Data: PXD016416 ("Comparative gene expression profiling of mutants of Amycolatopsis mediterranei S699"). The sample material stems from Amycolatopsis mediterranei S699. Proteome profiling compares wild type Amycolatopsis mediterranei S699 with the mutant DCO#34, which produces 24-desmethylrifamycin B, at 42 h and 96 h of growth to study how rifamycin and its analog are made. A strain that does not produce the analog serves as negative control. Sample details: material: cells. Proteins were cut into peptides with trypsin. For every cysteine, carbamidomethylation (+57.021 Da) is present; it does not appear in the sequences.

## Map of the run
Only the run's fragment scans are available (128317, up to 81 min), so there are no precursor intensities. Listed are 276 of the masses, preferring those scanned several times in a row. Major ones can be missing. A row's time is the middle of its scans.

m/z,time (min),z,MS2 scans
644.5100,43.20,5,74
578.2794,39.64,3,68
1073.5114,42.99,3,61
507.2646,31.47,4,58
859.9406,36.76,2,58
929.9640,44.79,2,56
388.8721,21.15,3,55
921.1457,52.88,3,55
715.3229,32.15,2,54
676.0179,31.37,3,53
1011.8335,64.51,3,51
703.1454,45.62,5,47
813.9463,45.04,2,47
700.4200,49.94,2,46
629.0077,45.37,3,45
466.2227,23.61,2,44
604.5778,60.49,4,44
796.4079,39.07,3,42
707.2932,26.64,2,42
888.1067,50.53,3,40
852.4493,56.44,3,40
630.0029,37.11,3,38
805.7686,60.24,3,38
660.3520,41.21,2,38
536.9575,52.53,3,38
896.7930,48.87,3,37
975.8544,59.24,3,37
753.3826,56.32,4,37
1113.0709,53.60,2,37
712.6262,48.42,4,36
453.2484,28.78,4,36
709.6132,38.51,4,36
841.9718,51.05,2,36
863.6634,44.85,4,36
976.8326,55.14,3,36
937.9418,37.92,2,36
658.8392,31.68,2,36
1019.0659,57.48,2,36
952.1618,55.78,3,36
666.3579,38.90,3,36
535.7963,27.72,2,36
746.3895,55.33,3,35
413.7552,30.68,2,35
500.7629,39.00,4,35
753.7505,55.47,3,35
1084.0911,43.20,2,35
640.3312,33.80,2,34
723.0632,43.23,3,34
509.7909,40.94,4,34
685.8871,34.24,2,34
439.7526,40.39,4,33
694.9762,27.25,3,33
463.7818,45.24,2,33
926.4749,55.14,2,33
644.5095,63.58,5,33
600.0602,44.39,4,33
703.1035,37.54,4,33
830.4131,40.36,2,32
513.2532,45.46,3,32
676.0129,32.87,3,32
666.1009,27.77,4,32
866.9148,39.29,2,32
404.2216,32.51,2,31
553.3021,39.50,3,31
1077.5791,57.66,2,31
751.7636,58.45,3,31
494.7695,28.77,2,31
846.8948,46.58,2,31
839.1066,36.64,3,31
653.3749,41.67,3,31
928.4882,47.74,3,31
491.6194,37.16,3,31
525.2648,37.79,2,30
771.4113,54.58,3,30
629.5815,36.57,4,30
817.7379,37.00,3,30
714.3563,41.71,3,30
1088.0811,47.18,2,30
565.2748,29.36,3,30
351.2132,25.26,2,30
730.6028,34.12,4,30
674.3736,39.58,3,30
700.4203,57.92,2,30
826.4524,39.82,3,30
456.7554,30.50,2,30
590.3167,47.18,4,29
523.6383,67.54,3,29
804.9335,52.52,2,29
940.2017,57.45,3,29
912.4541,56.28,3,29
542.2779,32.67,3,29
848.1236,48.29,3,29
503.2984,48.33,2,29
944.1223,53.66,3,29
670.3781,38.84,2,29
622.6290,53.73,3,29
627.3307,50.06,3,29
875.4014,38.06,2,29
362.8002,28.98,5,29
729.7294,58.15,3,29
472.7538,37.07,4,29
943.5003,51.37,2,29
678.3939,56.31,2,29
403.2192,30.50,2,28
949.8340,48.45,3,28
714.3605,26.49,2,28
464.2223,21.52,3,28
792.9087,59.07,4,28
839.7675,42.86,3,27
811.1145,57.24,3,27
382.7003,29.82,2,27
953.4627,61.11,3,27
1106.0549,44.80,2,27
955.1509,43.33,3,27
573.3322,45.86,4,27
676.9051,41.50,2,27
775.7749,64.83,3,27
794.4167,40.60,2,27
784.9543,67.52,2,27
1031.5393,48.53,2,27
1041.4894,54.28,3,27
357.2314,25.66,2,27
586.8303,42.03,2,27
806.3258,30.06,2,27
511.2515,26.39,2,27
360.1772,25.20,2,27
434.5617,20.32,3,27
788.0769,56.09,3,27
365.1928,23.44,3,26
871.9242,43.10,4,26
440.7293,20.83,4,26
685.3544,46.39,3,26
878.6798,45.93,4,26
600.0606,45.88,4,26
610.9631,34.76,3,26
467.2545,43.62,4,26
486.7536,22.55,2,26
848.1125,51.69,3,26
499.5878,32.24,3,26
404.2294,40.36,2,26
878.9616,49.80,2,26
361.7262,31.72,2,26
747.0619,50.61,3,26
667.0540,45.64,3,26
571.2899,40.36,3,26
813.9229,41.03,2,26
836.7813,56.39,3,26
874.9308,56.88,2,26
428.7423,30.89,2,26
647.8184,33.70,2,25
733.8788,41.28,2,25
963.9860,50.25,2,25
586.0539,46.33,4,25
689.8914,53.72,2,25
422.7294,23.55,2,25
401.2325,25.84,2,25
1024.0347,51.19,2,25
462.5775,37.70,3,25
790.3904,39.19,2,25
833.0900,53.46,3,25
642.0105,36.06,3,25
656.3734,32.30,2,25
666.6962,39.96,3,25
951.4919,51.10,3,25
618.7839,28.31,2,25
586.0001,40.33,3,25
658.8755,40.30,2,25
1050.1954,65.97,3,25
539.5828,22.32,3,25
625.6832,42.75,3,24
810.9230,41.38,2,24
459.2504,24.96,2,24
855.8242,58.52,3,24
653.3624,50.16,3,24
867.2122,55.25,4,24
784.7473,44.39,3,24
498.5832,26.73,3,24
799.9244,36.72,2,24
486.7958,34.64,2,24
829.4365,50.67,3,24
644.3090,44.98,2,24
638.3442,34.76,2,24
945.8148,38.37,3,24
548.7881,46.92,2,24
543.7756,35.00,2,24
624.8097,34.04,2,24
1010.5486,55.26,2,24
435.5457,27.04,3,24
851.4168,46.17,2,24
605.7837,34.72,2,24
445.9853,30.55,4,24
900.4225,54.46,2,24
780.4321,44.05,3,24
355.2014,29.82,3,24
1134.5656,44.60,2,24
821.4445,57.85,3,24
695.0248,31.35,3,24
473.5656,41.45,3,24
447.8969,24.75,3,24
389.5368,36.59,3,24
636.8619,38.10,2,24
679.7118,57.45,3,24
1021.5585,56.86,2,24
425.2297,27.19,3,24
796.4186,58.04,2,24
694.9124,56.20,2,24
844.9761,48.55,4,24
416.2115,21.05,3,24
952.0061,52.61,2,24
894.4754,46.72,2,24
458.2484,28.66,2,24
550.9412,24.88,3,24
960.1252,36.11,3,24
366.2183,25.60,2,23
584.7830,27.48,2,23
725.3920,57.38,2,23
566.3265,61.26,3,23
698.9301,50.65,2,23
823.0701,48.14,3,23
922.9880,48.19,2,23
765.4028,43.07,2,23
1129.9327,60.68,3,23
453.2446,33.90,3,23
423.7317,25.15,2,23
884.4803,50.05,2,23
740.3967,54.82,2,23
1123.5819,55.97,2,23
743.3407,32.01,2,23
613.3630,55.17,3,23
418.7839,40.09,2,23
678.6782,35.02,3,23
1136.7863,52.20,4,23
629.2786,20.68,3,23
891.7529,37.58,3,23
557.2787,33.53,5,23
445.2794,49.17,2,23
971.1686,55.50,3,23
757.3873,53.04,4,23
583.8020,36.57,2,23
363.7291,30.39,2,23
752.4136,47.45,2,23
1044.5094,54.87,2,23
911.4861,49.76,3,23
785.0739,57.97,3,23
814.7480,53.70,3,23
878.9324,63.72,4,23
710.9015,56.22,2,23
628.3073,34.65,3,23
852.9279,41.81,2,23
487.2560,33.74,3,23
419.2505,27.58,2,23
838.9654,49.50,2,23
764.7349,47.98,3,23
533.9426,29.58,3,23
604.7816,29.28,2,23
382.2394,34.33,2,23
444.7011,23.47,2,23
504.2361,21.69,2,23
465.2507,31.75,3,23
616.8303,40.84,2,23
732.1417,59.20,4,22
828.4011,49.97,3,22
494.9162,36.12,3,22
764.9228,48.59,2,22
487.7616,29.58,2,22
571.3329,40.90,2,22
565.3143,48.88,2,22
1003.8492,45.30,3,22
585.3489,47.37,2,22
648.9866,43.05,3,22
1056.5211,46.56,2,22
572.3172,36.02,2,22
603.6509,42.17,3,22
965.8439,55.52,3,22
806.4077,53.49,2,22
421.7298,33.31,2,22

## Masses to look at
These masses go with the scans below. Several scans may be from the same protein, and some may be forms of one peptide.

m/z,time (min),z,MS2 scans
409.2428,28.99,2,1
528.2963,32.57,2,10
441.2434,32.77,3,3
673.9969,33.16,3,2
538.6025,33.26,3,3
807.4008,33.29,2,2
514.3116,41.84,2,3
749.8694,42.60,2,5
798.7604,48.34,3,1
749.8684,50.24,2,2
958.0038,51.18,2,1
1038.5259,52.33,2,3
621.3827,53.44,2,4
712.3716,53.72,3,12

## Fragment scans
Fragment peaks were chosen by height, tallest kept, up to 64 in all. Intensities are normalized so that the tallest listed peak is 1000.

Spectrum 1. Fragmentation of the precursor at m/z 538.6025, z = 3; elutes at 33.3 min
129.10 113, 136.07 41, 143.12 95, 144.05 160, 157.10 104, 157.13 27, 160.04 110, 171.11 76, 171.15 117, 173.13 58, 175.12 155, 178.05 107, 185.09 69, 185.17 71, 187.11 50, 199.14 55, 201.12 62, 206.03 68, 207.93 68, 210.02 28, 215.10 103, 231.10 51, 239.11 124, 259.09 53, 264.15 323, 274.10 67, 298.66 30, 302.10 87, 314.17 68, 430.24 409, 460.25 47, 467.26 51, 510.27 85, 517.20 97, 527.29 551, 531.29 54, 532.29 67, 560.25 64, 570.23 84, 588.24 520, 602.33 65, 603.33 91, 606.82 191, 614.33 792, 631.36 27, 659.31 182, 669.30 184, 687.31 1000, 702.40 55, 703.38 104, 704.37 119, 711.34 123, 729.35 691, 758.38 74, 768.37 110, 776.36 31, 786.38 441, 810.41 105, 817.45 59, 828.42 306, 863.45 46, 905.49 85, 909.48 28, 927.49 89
Candidate: HTYDAVVVDSPPTGR
Reliability: 99%
Protein: Anion-transporting ATPase (RAM_45410, A0A9R0P726)
Fragment annotation: 687.31 b6, 614.33 y6, 729.35 y7, 527.29 y5, 588.24 b5, 786.38 b7, 430.24 y4, 264.15 y5++, 828.42 y8, 606.82 y12++, 669.30 b6-H2O, 659.31 a6, 175.12 y1, 239.11 b2, 711.34 y7-H2O, 171.15 internal VV-CO, 768.37 b7-H2O, 810.41 y8-H2O, 157.10 internal SP-CO, 215.10 internal VD, 517.20 b4, 143.12 internal AV-CO, 927.49 y9, 510.27 y5-NH3, 570.23 b5-H2O, 171.11 internal AV, 758.38 a7, 185.09 internal SP, 314.17 internal VVD, 560.25 a5, 199.14 internal VV, 187.11 internal VD-CO, 136.07 immonium Y, 298.66 y6-H2O++, 909.48 y9-H2O
Probable co-eluting peptide: EELTAAGLDR, 2+, precursor 537.78. Ions: 259.09 b2, 460.25 y4, 531.29 y5, 602.33 y6, 703.38 y7

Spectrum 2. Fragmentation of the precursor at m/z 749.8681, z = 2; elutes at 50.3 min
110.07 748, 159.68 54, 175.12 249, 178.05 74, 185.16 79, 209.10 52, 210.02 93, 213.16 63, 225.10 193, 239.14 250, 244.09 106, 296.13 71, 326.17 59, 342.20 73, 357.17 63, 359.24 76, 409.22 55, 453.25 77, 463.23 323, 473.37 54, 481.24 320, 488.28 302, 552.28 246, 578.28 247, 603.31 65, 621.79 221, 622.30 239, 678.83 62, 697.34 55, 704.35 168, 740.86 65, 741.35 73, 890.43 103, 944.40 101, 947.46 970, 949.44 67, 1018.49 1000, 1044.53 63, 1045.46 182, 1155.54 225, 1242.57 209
Candidate: (ac)-TISHAGWTDELAR
Reliability: 99%
Protein: Anion-transporting ATPase (RAM_45410, A0A9R0P726)
Fragment annotation: 1018.49 y9, 947.46 y8, 110.07 immonium H, 463.23 b4-H2O, 481.24 b4, 488.28 y4, 239.14 b2-H2O, 175.12 y1, 578.28 y10++, 552.28 b5, 622.30 y11++ iso1, 1155.54 y10, 621.79 y11++, 1242.57 y11, 225.10 internal SH, 704.35 y6, 890.43 y7, 453.25 a4, 359.24 y3, 741.35 precursor-NH3++, 296.13 internal SHA, 603.31 y5, 740.86 precursor-H2O++, 326.17 b3-H2O, 209.10 internal HA

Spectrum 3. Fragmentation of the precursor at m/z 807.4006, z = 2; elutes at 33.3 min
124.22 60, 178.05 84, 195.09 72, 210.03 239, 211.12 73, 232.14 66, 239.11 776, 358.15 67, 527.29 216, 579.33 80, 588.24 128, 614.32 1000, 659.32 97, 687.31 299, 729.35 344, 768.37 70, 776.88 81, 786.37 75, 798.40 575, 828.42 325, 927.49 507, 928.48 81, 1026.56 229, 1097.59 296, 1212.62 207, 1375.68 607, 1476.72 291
Same neutral mass as scan 1, in a different charge state and at about the same time. Shared peaks include scan 1's b5, b6, b7, y5, y6, y7, y8 and y9.
Candidate: HTYDAVVVDSPPTGR
Reliability: 99%
Protein: Anion-transporting ATPase (RAM_45410, A0A9R0P726)
Fragment annotation: 614.32 y6, 239.11 b2, 1375.68 y13, 798.40 precursor-H2O++, 927.49 y9, 729.35 y7, 828.42 y8, 687.31 b6, 1097.59 y11, 1476.72 y14, 1026.56 y10, 527.29 y5, 1212.62 y12, 588.24 b5, 659.32 a6, 786.37 b7, 211.12 a2, 768.37 b7-H2O, 232.14 y2

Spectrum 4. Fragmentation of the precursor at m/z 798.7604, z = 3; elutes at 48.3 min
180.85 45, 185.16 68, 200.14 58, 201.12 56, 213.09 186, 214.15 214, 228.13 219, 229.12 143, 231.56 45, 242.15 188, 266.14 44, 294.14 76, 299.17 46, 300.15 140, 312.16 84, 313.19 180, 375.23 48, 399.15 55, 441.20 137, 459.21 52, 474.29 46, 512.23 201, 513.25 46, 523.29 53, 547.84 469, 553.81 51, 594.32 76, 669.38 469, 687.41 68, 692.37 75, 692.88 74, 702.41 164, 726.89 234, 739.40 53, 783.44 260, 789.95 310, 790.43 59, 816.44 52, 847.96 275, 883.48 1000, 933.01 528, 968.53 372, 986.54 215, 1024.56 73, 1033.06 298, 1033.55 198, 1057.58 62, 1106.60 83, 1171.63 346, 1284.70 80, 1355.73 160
Candidate: ETVEAVAELDGADLRPGAVLVNR
Reliability: 90%
Protein: Anion-transporting ATPase (RAM_45410, A0A9R0P726)
Fragment annotation: 883.48 y17++, 933.01 y18++, 547.84 y10++, 669.38 y13++, 968.53 y19++, 1033.06 y20++, 847.96 y16++, 783.44 y15++, 726.89 y14++, 228.13 internal GAV, 512.23 b5-H2O, 213.09 b2-H2O, 229.12 internal VE, 300.15 internal VEA, 441.20 b4-H2O, 312.16 b3-H2O, 201.12 internal TV, 459.21 b4
Probable co-eluting peptide: QIAINAGLEGGVVVEK, 2+, precursor 798.95. Ions: 242.15 b2, 313.19 b3, 474.29 y4, 816.44 y8, 1171.63 y12

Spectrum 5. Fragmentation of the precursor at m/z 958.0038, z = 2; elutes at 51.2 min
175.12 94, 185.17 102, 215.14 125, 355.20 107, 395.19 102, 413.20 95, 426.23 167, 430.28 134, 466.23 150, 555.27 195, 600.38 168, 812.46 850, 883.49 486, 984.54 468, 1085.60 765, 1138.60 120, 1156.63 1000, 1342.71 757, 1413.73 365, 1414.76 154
Candidate: ESITAAWATTAPDAVLAAR
Reliability: 99%
Protein: SalK (RAM_20100, A0A9R0U962)
Fragment annotation: 1156.63 y12, 812.46 y8, 1085.60 y11, 1342.71 y13, 883.49 y9, 984.54 y10, 1413.73 y14, 555.27 b6-H2O, 600.38 y6, 430.28 y4, 215.14 internal IT, 1138.60 y12-H2O, 413.20 b4-H2O, 175.12 y1

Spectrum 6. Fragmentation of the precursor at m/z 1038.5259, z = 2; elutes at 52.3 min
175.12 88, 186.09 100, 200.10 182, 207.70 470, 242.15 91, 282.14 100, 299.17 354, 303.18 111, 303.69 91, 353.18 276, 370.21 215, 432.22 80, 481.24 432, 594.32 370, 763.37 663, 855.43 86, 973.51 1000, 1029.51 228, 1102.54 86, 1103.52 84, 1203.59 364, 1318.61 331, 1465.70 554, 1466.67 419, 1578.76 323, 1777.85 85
Candidate: QGIAQLFDTEPLPYAEQR
Reliability: 99%
Protein: Anion-transporting ATPase (RAM_45410, A0A9R0P726)
Fragment annotation: 973.51 y8, 763.37 y6, 1465.70 y12, 481.24 b5-NH3, 594.32 b6-NH3, 1203.59 y10, 299.17 b3, 1318.61 y11, 1578.76 y13, 353.18 b4-NH3, 1029.51 precursor-H2O++, 370.21 b4, 200.10 internal AQ, 303.18 y2, 186.09 b2, 282.14 b3-NH3, 242.15 internal QL, 175.12 y1, 855.43 b8-H2O, 1102.54 y9, 1777.85 y15, 1103.52 b10, 432.22 y3

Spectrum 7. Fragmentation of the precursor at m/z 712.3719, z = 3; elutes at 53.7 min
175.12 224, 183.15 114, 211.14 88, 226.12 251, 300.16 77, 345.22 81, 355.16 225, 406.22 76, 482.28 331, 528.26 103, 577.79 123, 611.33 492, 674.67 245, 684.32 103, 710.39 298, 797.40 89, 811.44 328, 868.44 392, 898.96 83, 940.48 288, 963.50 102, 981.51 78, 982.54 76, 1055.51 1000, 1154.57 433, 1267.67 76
Candidate: LPQETLDALVDETVEHAVR
Reliability: 99%
Protein: Anion-transporting ATPase (RAM_45410, A0A9R0P726)
Fragment annotation: 1055.51 y9, 611.33 y5, 1154.57 y10, 868.44 b8, 482.28 y4, 811.44 y7, 710.39 y6, 940.48 y8, 226.12 internal PQ, 674.67 y18+++, 355.16 internal PQE, 175.12 y1, 577.79 y10++, 183.15 a2, 528.26 y9++, 684.32 internal PQETLD, 963.50 b9-H2O, 797.40 b7, 211.14 b2, 898.96 y16++, 345.22 y3, 981.51 b9, 300.16 internal LDA, 406.22 y7++, 1267.67 y11

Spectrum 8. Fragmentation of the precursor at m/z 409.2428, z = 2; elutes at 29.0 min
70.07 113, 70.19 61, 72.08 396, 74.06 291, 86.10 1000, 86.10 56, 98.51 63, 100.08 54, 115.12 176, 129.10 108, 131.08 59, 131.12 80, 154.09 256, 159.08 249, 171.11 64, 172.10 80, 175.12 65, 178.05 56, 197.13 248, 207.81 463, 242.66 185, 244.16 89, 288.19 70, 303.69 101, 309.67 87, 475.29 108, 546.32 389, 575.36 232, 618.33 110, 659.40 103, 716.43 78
Candidate: TGLASAGLK
Reliability: 85%
Protein: Anion-transporting ATPase (RAM_45410, A0A9R0P726)
Fragment annotation: 86.10 immonium L/I, 546.32 y6, 74.06 a1, 159.08 b2, 475.29 y5, 129.10 y1-H2O, 659.40 y7, 244.16 a3, 716.43 y8, 171.11 internal GL, 131.08 a2

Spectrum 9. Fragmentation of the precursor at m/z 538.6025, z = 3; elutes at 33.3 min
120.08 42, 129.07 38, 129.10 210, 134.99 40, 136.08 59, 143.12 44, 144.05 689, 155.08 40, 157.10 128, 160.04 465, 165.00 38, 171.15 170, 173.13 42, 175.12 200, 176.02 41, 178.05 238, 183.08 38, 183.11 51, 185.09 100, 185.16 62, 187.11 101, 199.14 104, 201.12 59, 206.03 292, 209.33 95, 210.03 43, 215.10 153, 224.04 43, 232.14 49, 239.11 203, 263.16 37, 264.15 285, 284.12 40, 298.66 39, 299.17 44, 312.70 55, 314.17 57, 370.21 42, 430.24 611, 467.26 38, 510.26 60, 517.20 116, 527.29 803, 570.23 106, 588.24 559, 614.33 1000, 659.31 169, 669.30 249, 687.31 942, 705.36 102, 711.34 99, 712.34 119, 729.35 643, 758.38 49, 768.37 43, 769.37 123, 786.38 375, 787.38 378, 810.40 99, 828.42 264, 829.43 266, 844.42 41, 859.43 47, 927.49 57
Same precursor as scan 1 and at about the same time. The peaks in common include scan 1's y1, y4, y5, y5++, y6, y7, y8 and y9.
Candidate: HTYDAVVVDSPPTGR
Reliability: 99%
Protein: Anion-transporting ATPase (RAM_45410, A0A9R0P726)
Fragment annotation: 614.33 y6, 687.31 b6, 527.29 y5, 729.35 y7, 430.24 y4, 588.24 b5, 787.38 b7 iso1, 786.38 b7, 264.15 y5++, 829.43 y8 iso1, 828.42 y8, 669.30 b6-H2O, 239.11 b2, 175.12 y1, 171.15 internal VV-CO, 659.31 a6, 215.10 internal VD, 157.10 internal SP-CO, 517.20 b4, 570.23 b5-H2O, 199.14 internal VV, 187.11 internal VD-CO, 185.09 internal SP, 711.34 y7-H2O, 510.26 y5-NH3, 136.08 immonium Y, 927.49 y9, 314.17 internal VVD, 758.38 a7, 232.14 y2, 768.37 b7-H2O, 298.66 y6-H2O++

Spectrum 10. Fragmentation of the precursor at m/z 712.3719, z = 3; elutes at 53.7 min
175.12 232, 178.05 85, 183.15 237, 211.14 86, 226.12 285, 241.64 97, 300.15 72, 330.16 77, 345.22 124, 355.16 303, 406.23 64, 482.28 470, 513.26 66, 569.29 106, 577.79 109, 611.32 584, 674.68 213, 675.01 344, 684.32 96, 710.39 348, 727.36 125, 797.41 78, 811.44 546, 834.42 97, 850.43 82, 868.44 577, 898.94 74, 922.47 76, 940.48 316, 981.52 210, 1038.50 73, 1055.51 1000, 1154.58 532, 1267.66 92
Same precursor as scan 7 and at about the same time. Recurring here: scan 7's y7, y7++, y8, y9, y10, y10++, y11 and y18+++.
Candidate: LPQETLDALVDETVEHAVR
Reliability: 99%
Protein: Anion-transporting ATPase (RAM_45410, A0A9R0P726)
Fragment annotation: 1055.51 y9, 611.32 y5, 868.44 b8, 811.44 y7, 1154.58 y10, 482.28 y4, 710.39 y6, 675.01 y18+++ iso1, 940.48 y8, 355.16 internal PQE, 226.12 internal PQ, 183.15 a2, 175.12 y1, 674.68 y18+++, 981.52 b9, 727.36 y13++, 345.22 y3, 577.79 y10++, 569.29 b5, 241.64 y4++, 834.42 y15++, 684.32 internal PQETLD, 1267.66 y11, 211.14 b2, 850.43 b8-H2O, 797.41 b7, 330.16 internal TLD, 922.47 y8-H2O, 1038.50 y9-NH3, 300.15 internal LDA, 406.23 y7++

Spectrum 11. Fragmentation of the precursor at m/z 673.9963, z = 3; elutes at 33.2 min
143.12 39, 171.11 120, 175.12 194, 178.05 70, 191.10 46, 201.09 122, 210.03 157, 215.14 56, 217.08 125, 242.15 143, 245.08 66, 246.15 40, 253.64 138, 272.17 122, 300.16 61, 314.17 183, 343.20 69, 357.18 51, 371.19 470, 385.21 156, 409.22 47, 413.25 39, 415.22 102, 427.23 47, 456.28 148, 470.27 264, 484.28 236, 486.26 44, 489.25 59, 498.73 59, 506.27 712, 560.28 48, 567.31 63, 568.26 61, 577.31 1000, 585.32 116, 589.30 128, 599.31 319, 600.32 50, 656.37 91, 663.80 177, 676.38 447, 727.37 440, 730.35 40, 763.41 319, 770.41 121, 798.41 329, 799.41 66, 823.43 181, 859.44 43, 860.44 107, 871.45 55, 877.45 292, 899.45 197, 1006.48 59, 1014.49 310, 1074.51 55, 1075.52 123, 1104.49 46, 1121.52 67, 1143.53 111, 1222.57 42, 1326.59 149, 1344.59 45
Candidate: RAEIEQATDENSVAPYAR
Reliability: 99%
Protein: SalK (RAM_20100, A0A9R0U962)
Fragment annotation: 577.31 y5, 506.27 y4, 371.19 internal IEQ, 676.38 y6, 727.37 b6, 798.41 b7, 599.31 b5, 763.41 y7, 1014.49 b9, 877.45 y8, 470.27 b4, 899.45 b8, 175.12 y1, 314.17 internal AEI, 663.80 b12-H2O++, 1326.59 b12-H2O, 253.64 y4++, 217.08 internal TD, 201.09 internal AE, 770.41 a7, 171.11 internal VA, 1143.53 b10, 860.44 y8-NH3, 1121.52 y10, 245.08 internal DE, 300.16 b5++, 498.73 b9-H2O++, 1006.48 y9, 489.25 y4-NH3, 357.18 b3, 560.28 y5-NH3, 409.22 y3, 1104.49 y10-NH3, 1344.59 b12, 859.44 y8-H2O, 1222.57 y11, 246.15 y2, 143.12 internal VA-CO

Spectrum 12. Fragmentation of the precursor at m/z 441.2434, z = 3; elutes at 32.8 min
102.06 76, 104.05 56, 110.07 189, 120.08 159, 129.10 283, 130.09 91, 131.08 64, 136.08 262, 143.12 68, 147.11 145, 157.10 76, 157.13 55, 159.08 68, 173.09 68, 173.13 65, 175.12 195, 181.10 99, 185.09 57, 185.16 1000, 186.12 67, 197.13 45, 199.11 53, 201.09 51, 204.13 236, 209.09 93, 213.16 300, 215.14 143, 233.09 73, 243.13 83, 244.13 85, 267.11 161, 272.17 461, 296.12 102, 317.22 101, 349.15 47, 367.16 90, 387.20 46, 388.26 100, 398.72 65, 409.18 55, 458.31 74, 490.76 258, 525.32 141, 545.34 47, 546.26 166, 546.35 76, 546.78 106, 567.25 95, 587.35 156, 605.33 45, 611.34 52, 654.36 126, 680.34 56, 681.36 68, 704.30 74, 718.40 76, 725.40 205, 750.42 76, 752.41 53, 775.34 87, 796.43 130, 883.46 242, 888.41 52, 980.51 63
Candidate: VIEPSAAEHALGK
Reliability: 99%
Protein: Alpha/beta hydrolase (RAM_02325, A0A9R0NQV2)
Fragment annotation: 185.16 a2, 213.16 b2, 129.10 y1-H2O, 490.76 y10++, 883.46 y9, 204.13 y2, 725.40 y7, 110.07 immonium H, 147.11 y1, 215.14 internal IE-CO, 525.32 y5, 796.43 y8, 654.36 y6, 317.22 y3, 388.26 y4, 130.09 y1-NH3, 243.13 internal IE, 157.10 internal PS-CO, 102.06 immonium E, 173.09 internal AE-CO, 159.08 internal SA, 186.12 y2-H2O, 398.72 y8++, 131.08 internal SA-CO, 980.51 y10, 185.09 internal PS, 409.18 internal AAEH, 201.09 internal AE

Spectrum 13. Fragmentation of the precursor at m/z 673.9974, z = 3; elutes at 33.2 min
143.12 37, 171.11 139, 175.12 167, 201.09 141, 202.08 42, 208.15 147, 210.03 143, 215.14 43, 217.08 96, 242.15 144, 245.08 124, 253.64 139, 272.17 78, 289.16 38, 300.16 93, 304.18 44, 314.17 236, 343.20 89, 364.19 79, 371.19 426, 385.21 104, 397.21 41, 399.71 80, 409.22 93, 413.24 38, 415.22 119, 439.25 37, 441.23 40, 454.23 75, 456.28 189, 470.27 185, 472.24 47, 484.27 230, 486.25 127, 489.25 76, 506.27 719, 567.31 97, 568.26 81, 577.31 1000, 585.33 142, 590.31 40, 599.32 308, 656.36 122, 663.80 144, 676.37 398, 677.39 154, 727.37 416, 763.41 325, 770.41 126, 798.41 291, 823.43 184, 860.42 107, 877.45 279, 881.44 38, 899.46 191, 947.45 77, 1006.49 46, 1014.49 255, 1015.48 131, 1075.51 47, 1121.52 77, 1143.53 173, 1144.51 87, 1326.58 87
The same precursor as scan 11 and at about the same time. The peaks in common include that scan's y4, y4++, y5, y6, y7, y8, y9 and y10.
Candidate: RAEIEQATDENSVAPYAR
Reliability: 99%
Protein: SalK (RAM_20100, A0A9R0U962)
Fragment annotation: 577.31 y5, 506.27 y4, 371.19 internal IEQ, 727.37 b6, 676.37 y6, 763.41 y7, 599.32 b5, 798.41 b7, 877.45 y8, 1014.49 b9, 314.17 internal AEI, 899.46 b8, 470.27 b4, 1143.53 b10, 175.12 y1, 663.80 b12-H2O++, 201.09 internal AE, 171.11 internal VA, 253.64 y4++, 245.08 internal DE, 860.42 y8-NH3, 217.08 internal TD, 409.22 y3, 300.16 b5++, 1326.58 b12-H2O, 399.71 b7++, 364.19 b6++, 1121.52 y10, 489.25 y4-NH3, 1006.49 y9, 202.08 internal NS, 441.23 b8-H2O++, 289.16 y5++, 881.44 b8-H2O, 143.12 internal VA-CO

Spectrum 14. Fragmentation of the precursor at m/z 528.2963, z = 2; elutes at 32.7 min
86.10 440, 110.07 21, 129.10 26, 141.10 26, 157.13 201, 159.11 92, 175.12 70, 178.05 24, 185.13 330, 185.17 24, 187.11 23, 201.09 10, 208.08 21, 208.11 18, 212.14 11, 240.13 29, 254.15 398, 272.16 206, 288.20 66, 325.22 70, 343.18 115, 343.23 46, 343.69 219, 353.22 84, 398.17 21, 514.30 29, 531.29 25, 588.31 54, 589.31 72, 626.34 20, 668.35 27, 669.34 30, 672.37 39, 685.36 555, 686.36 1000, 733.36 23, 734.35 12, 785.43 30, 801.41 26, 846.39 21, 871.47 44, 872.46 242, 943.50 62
Candidate: IASVPGGGELR
Reliability: 99%
Protein: Anion-transporting ATPase (RAM_45410, A0A9R0P726)
Fragment annotation: 685.36 y7, 86.10 immonium L/I, 254.15 b3-H2O, 185.13 b2, 272.16 b3, 157.13 a2, 343.18 y7++, 159.11 internal SV-CO, 353.22 b4-H2O, 175.12 y1, 288.20 y2, 588.31 y6, 871.47 y9, 531.29 y5, 187.11 internal SV, 398.17 internal PGGGE

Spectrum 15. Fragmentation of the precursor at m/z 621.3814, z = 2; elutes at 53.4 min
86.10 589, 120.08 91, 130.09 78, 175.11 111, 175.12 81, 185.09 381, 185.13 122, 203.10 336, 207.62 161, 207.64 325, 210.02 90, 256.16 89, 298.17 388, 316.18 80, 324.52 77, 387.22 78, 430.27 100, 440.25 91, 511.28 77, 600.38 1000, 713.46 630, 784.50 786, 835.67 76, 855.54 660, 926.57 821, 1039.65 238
Candidate: TTLAAALGLALAR
Reliability: 99%
Protein: Anion-transporting ATPase (RAM_45410, A0A9R0P726)
Fragment annotation: 600.38 y6, 926.57 y10, 784.50 y8, 855.54 y9, 713.46 y7, 86.10 immonium L/I, 298.17 b3-H2O, 185.09 b2-H2O, 203.10 b2, 1039.65 y11, 185.13 internal LA, 175.11 a2, 430.27 y4, 440.25 b5-H2O, 256.16 internal LAA, 175.12 y1, 316.18 b3, 387.22 b4, 511.28 b6-H2O

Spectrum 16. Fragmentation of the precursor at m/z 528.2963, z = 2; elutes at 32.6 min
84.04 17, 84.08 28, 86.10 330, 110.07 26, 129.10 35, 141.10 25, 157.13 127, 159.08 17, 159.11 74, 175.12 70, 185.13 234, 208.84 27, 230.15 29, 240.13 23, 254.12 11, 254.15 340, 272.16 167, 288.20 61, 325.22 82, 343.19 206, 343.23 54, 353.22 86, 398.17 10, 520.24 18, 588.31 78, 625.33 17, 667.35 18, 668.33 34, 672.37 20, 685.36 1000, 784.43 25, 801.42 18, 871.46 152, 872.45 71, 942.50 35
The same precursor as scan 14 and at about the same time. Recurring here: scan 14's b2, b3, y1, y2, y6, y7, y7++ and y9.
Candidate: IASVPGGGELR
Reliability: 99%
Protein: Anion-transporting ATPase (RAM_45410, A0A9R0P726)
Fragment annotation: 685.36 y7, 254.15 b3-H2O, 86.10 immonium L/I, 185.13 b2, 343.19 y7++, 272.16 b3, 871.46 y9, 157.13 a2, 353.22 b4-H2O, 588.31 y6, 175.12 y1, 288.20 y2, 942.50 y10, 668.33 y7-NH3, 784.43 y8, 667.35 y7-H2O, 84.04 immonium E-H2O, 159.08 internal AS, 398.17 internal PGGGE

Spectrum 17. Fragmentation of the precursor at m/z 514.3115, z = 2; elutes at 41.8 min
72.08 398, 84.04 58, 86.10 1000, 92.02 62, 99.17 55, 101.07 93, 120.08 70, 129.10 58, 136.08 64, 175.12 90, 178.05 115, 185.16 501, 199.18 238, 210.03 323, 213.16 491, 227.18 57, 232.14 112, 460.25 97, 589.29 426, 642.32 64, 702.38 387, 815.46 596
Candidate: VLLIEVEGR
Reliability: 99%
Protein: Anion-transporting ATPase (RAM_45410, A0A9R0P726)
Fragment annotation: 86.10 immonium L/I, 815.46 y7, 185.16 a2, 213.16 b2, 589.29 y5, 72.08 immonium V, 702.38 y6, 199.18 internal LL-CO, 232.14 y2, 460.25 y4, 175.12 y1, 84.04 immonium E-H2O, 227.18 internal LL

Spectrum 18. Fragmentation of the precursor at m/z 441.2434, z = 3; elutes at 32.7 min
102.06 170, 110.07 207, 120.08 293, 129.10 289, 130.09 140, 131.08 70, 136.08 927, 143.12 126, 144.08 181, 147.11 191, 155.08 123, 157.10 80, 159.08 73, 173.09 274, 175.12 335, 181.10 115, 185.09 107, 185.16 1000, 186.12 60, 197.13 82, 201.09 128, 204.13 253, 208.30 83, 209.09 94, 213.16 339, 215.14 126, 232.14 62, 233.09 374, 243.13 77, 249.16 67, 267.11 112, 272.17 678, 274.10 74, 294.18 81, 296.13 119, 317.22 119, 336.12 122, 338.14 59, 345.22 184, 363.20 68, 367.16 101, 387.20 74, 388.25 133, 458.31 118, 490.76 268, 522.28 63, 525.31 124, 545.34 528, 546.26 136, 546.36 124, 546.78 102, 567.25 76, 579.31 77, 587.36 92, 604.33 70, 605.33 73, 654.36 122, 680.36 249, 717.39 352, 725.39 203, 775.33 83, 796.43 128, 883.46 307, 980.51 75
The same precursor as scan 12 and at about the same time. The peaks in common include that scan's y4, y5, y6, y7, y8, y9, y10 and y10++.
Candidate: VIEPSAAEHALGK
Reliability: 99%
Protein: Alpha/beta hydrolase (RAM_02325, A0A9R0NQV2)
Fragment annotation: 185.16 a2, 213.16 b2, 883.46 y9, 129.10 y1-H2O, 490.76 y10++, 204.13 y2, 110.07 immonium H, 725.39 y7, 147.11 y1, 102.06 immonium E, 130.09 y1-NH3, 388.25 y4, 796.43 y8, 525.31 y5, 654.36 y6, 317.22 y3, 579.31 b6-H2O, 980.51 y10, 363.20 y7++, 186.12 y2-H2O, 338.14 internal AEH

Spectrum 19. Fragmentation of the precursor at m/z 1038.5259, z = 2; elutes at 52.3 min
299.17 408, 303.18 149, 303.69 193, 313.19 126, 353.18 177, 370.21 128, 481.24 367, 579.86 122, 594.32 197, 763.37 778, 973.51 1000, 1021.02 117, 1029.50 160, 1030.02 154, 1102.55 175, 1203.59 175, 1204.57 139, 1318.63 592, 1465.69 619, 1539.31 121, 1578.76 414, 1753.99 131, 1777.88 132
The same precursor as scan 6 and at about the same time. Recurring here: that scan's y2, y6, y8, y9, y10, y11, y12 and y15.
Candidate: QGIAQLFDTEPLPYAEQR
Reliability: 99%
Protein: Anion-transporting ATPase (RAM_45410, A0A9R0P726)
Fragment annotation: 973.51 y8, 763.37 y6, 1465.69 y12, 1318.63 y11, 299.17 b3, 481.24 b5-NH3, 594.32 b6-NH3, 353.18 b4-NH3, 1203.59 y10, 1102.55 y9, 303.18 y2, 1777.88 y15, 370.21 b4, 313.19 internal IAQ

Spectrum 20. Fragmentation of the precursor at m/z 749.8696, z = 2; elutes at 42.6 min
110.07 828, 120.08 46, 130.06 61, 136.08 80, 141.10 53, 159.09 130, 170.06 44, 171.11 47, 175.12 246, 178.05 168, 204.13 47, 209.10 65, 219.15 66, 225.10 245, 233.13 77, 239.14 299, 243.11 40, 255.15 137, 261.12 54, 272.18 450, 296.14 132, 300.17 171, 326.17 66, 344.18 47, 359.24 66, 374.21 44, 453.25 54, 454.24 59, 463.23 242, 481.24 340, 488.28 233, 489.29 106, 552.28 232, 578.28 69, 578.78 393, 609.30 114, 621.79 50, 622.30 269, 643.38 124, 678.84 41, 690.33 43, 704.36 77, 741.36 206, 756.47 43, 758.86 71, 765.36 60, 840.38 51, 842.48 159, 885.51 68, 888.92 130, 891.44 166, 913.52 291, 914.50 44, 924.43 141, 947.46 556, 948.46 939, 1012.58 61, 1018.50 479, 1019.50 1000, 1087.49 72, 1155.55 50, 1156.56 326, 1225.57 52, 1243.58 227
The same precursor as scan 2, but 8 min earlier. Shared peaks include that scan's y3, y4, y6, y8, y9, y10, y10++ and y11++.
Candidate: (ac)-TISHAGWTDELAR
Reliability: 99%
Protein: Anion-transporting ATPase (RAM_45410, A0A9R0P726)
Fragment annotation: 110.07 immonium H, 947.46 y8, 1018.50 y9, 481.24 b4, 239.14 b2-H2O, 175.12 y1, 463.23 b4-H2O, 488.28 y4, 552.28 b5, 741.36 precursor-NH3++, 296.14 internal SHA, 159.09 immonium W, 609.30 b6, 704.36 y6, 578.28 y10++, 359.24 y3, 326.17 b3-H2O, 453.25 a4, 621.79 y11++, 1155.55 y10, 344.18 b3

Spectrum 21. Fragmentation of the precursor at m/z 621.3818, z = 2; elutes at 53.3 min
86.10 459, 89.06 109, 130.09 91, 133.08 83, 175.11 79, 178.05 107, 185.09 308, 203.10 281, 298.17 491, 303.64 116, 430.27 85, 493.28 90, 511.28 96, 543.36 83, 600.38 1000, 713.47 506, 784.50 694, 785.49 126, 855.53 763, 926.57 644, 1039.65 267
Same precursor as scan 15 and at about the same time. The peaks in common include that scan's b2, y4, y6, y7, y8, y9, y10 and y11.
Candidate: TTLAAALGLALAR
Reliability: 99%
Protein: Anion-transporting ATPase (RAM_45410, A0A9R0P726)
Fragment annotation: 600.38 y6, 855.53 y9, 784.50 y8, 926.57 y10, 713.47 y7, 298.17 b3-H2O, 86.10 immonium L/I, 185.09 b2-H2O, 203.10 b2, 1039.65 y11, 511.28 b6-H2O, 430.27 y4, 543.36 y5, 175.11 a2

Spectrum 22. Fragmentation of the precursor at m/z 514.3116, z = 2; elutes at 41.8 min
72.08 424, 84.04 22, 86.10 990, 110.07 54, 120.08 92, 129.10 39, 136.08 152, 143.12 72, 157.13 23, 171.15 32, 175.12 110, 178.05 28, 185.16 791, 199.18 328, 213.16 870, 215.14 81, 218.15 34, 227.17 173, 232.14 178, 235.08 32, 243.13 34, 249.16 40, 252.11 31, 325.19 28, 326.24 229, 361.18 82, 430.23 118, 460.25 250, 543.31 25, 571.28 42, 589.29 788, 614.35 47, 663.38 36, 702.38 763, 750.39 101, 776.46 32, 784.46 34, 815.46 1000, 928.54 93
Same precursor as scan 17 and at about the same time. Shared peaks include that scan's b2, y1, y2, y4, y5, y6 and y7.
Candidate: VLLIEVEGR
Reliability: 99%
Protein: Anion-transporting ATPase (RAM_45410, A0A9R0P726)
Fragment annotation: 815.46 y7, 86.10 immonium L/I, 213.16 b2, 185.16 a2, 589.29 y5, 702.38 y6, 72.08 immonium V, 199.18 internal LL-CO, 460.25 y4, 326.24 b3, 232.14 y2, 227.17 internal LL, 175.12 y1, 928.54 y8, 361.18 y3, 571.28 y5-H2O, 84.04 immonium E-H2O
Probable co-eluting peptide: ELGLALPDAK, 2+, precursor 513.79. Ions: 218.15 y2, 243.13 b2, 430.23 y4, 543.31 y5, 614.35 y6, 784.46 y8

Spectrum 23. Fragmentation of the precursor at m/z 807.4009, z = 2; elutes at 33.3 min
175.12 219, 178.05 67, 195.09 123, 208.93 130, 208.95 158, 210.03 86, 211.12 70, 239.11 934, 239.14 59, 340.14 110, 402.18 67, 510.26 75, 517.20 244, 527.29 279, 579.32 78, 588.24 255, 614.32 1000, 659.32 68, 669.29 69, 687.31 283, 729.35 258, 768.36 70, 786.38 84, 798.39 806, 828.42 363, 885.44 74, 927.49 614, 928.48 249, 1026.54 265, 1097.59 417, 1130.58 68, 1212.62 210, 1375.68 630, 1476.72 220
Same precursor as scan 3 and at about the same time. Shared peaks include scan 3's y6, y7, y8, y9, y11, y12, y13 and y14.
Candidate: HTYDAVVVDSPPTGR
Reliability: 99%
Protein: Anion-transporting ATPase (RAM_45410, A0A9R0P726)
Fragment annotation: 614.32 y6, 239.11 b2, 798.39 precursor-H2O++, 1375.68 y13, 927.49 y9, 1097.59 y11, 828.42 y8, 687.31 b6, 527.29 y5, 729.35 y7, 588.24 b5, 517.20 b4, 1476.72 y14, 175.12 y1, 1212.62 y12, 786.38 b7, 510.26 y5-NH3, 885.44 b8, 768.36 b7-H2O, 211.12 a2, 669.29 b6-H2O, 659.32 a6, 402.18 b3

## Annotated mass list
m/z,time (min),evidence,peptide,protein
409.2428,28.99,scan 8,TGLASAGLK,Anion-transporting ATPase (A0A9R0P726)
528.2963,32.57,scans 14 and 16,IASVPGGGELR,Anion-transporting ATPase (A0A9R0P726)
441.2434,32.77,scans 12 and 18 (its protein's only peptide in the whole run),VIEPSAAEHALGK,Alpha/beta hydrolase (A0A9R0NQV2) (rests on one peptide)
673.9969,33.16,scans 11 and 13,RAEIEQATDENSVAPYAR,SalK (A0A9R0U962)
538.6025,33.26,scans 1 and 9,HTYDAVVVDSPPTGR,Anion-transporting ATPase (A0A9R0P726)
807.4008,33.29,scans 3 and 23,HTYDAVVVDSPPTGR,Anion-transporting ATPase (A0A9R0P726)
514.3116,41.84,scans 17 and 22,VLLIEVEGR,Anion-transporting ATPase (A0A9R0P726)
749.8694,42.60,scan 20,(ac)-TISHAGWTDELAR,Anion-transporting ATPase (A0A9R0P726)
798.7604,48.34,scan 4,ETVEAVAELDGADLRPGAVLVNR,Anion-transporting ATPase (A0A9R0P726)
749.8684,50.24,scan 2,(ac)-TISHAGWTDELAR,Anion-transporting ATPase (A0A9R0P726)
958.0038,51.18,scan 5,ESITAAWATTAPDAVLAAR,SalK (A0A9R0U962)
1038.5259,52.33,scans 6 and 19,QGIAQLFDTEPLPYAEQR,Anion-transporting ATPase (A0A9R0P726)
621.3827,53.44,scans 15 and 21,TTLAAALGLALAR,Anion-transporting ATPase (A0A9R0P726)
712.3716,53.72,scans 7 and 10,LPQETLDALVDETVEHAVR,Anion-transporting ATPase (A0A9R0P726)

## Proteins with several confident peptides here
- Scans 1, 2, 3, 4, 6, 7, 8, 9, 10, 14, 15, 16, 17, 19, 20, 21, 22 and 23: 9 peptides of Anion-transporting ATPase (RAM_45410, A0A9R0P726). These scans cover residues 2-14, 29-41, 46-83, 148-162, 213-235 and 261-288 of its 335 residues.
- Scans 5, 11 and 13: 2 peptides of SalK (RAM_20100, A0A9R0U962). These scans cover residues 70-88 and 233-250 of its 282 residues.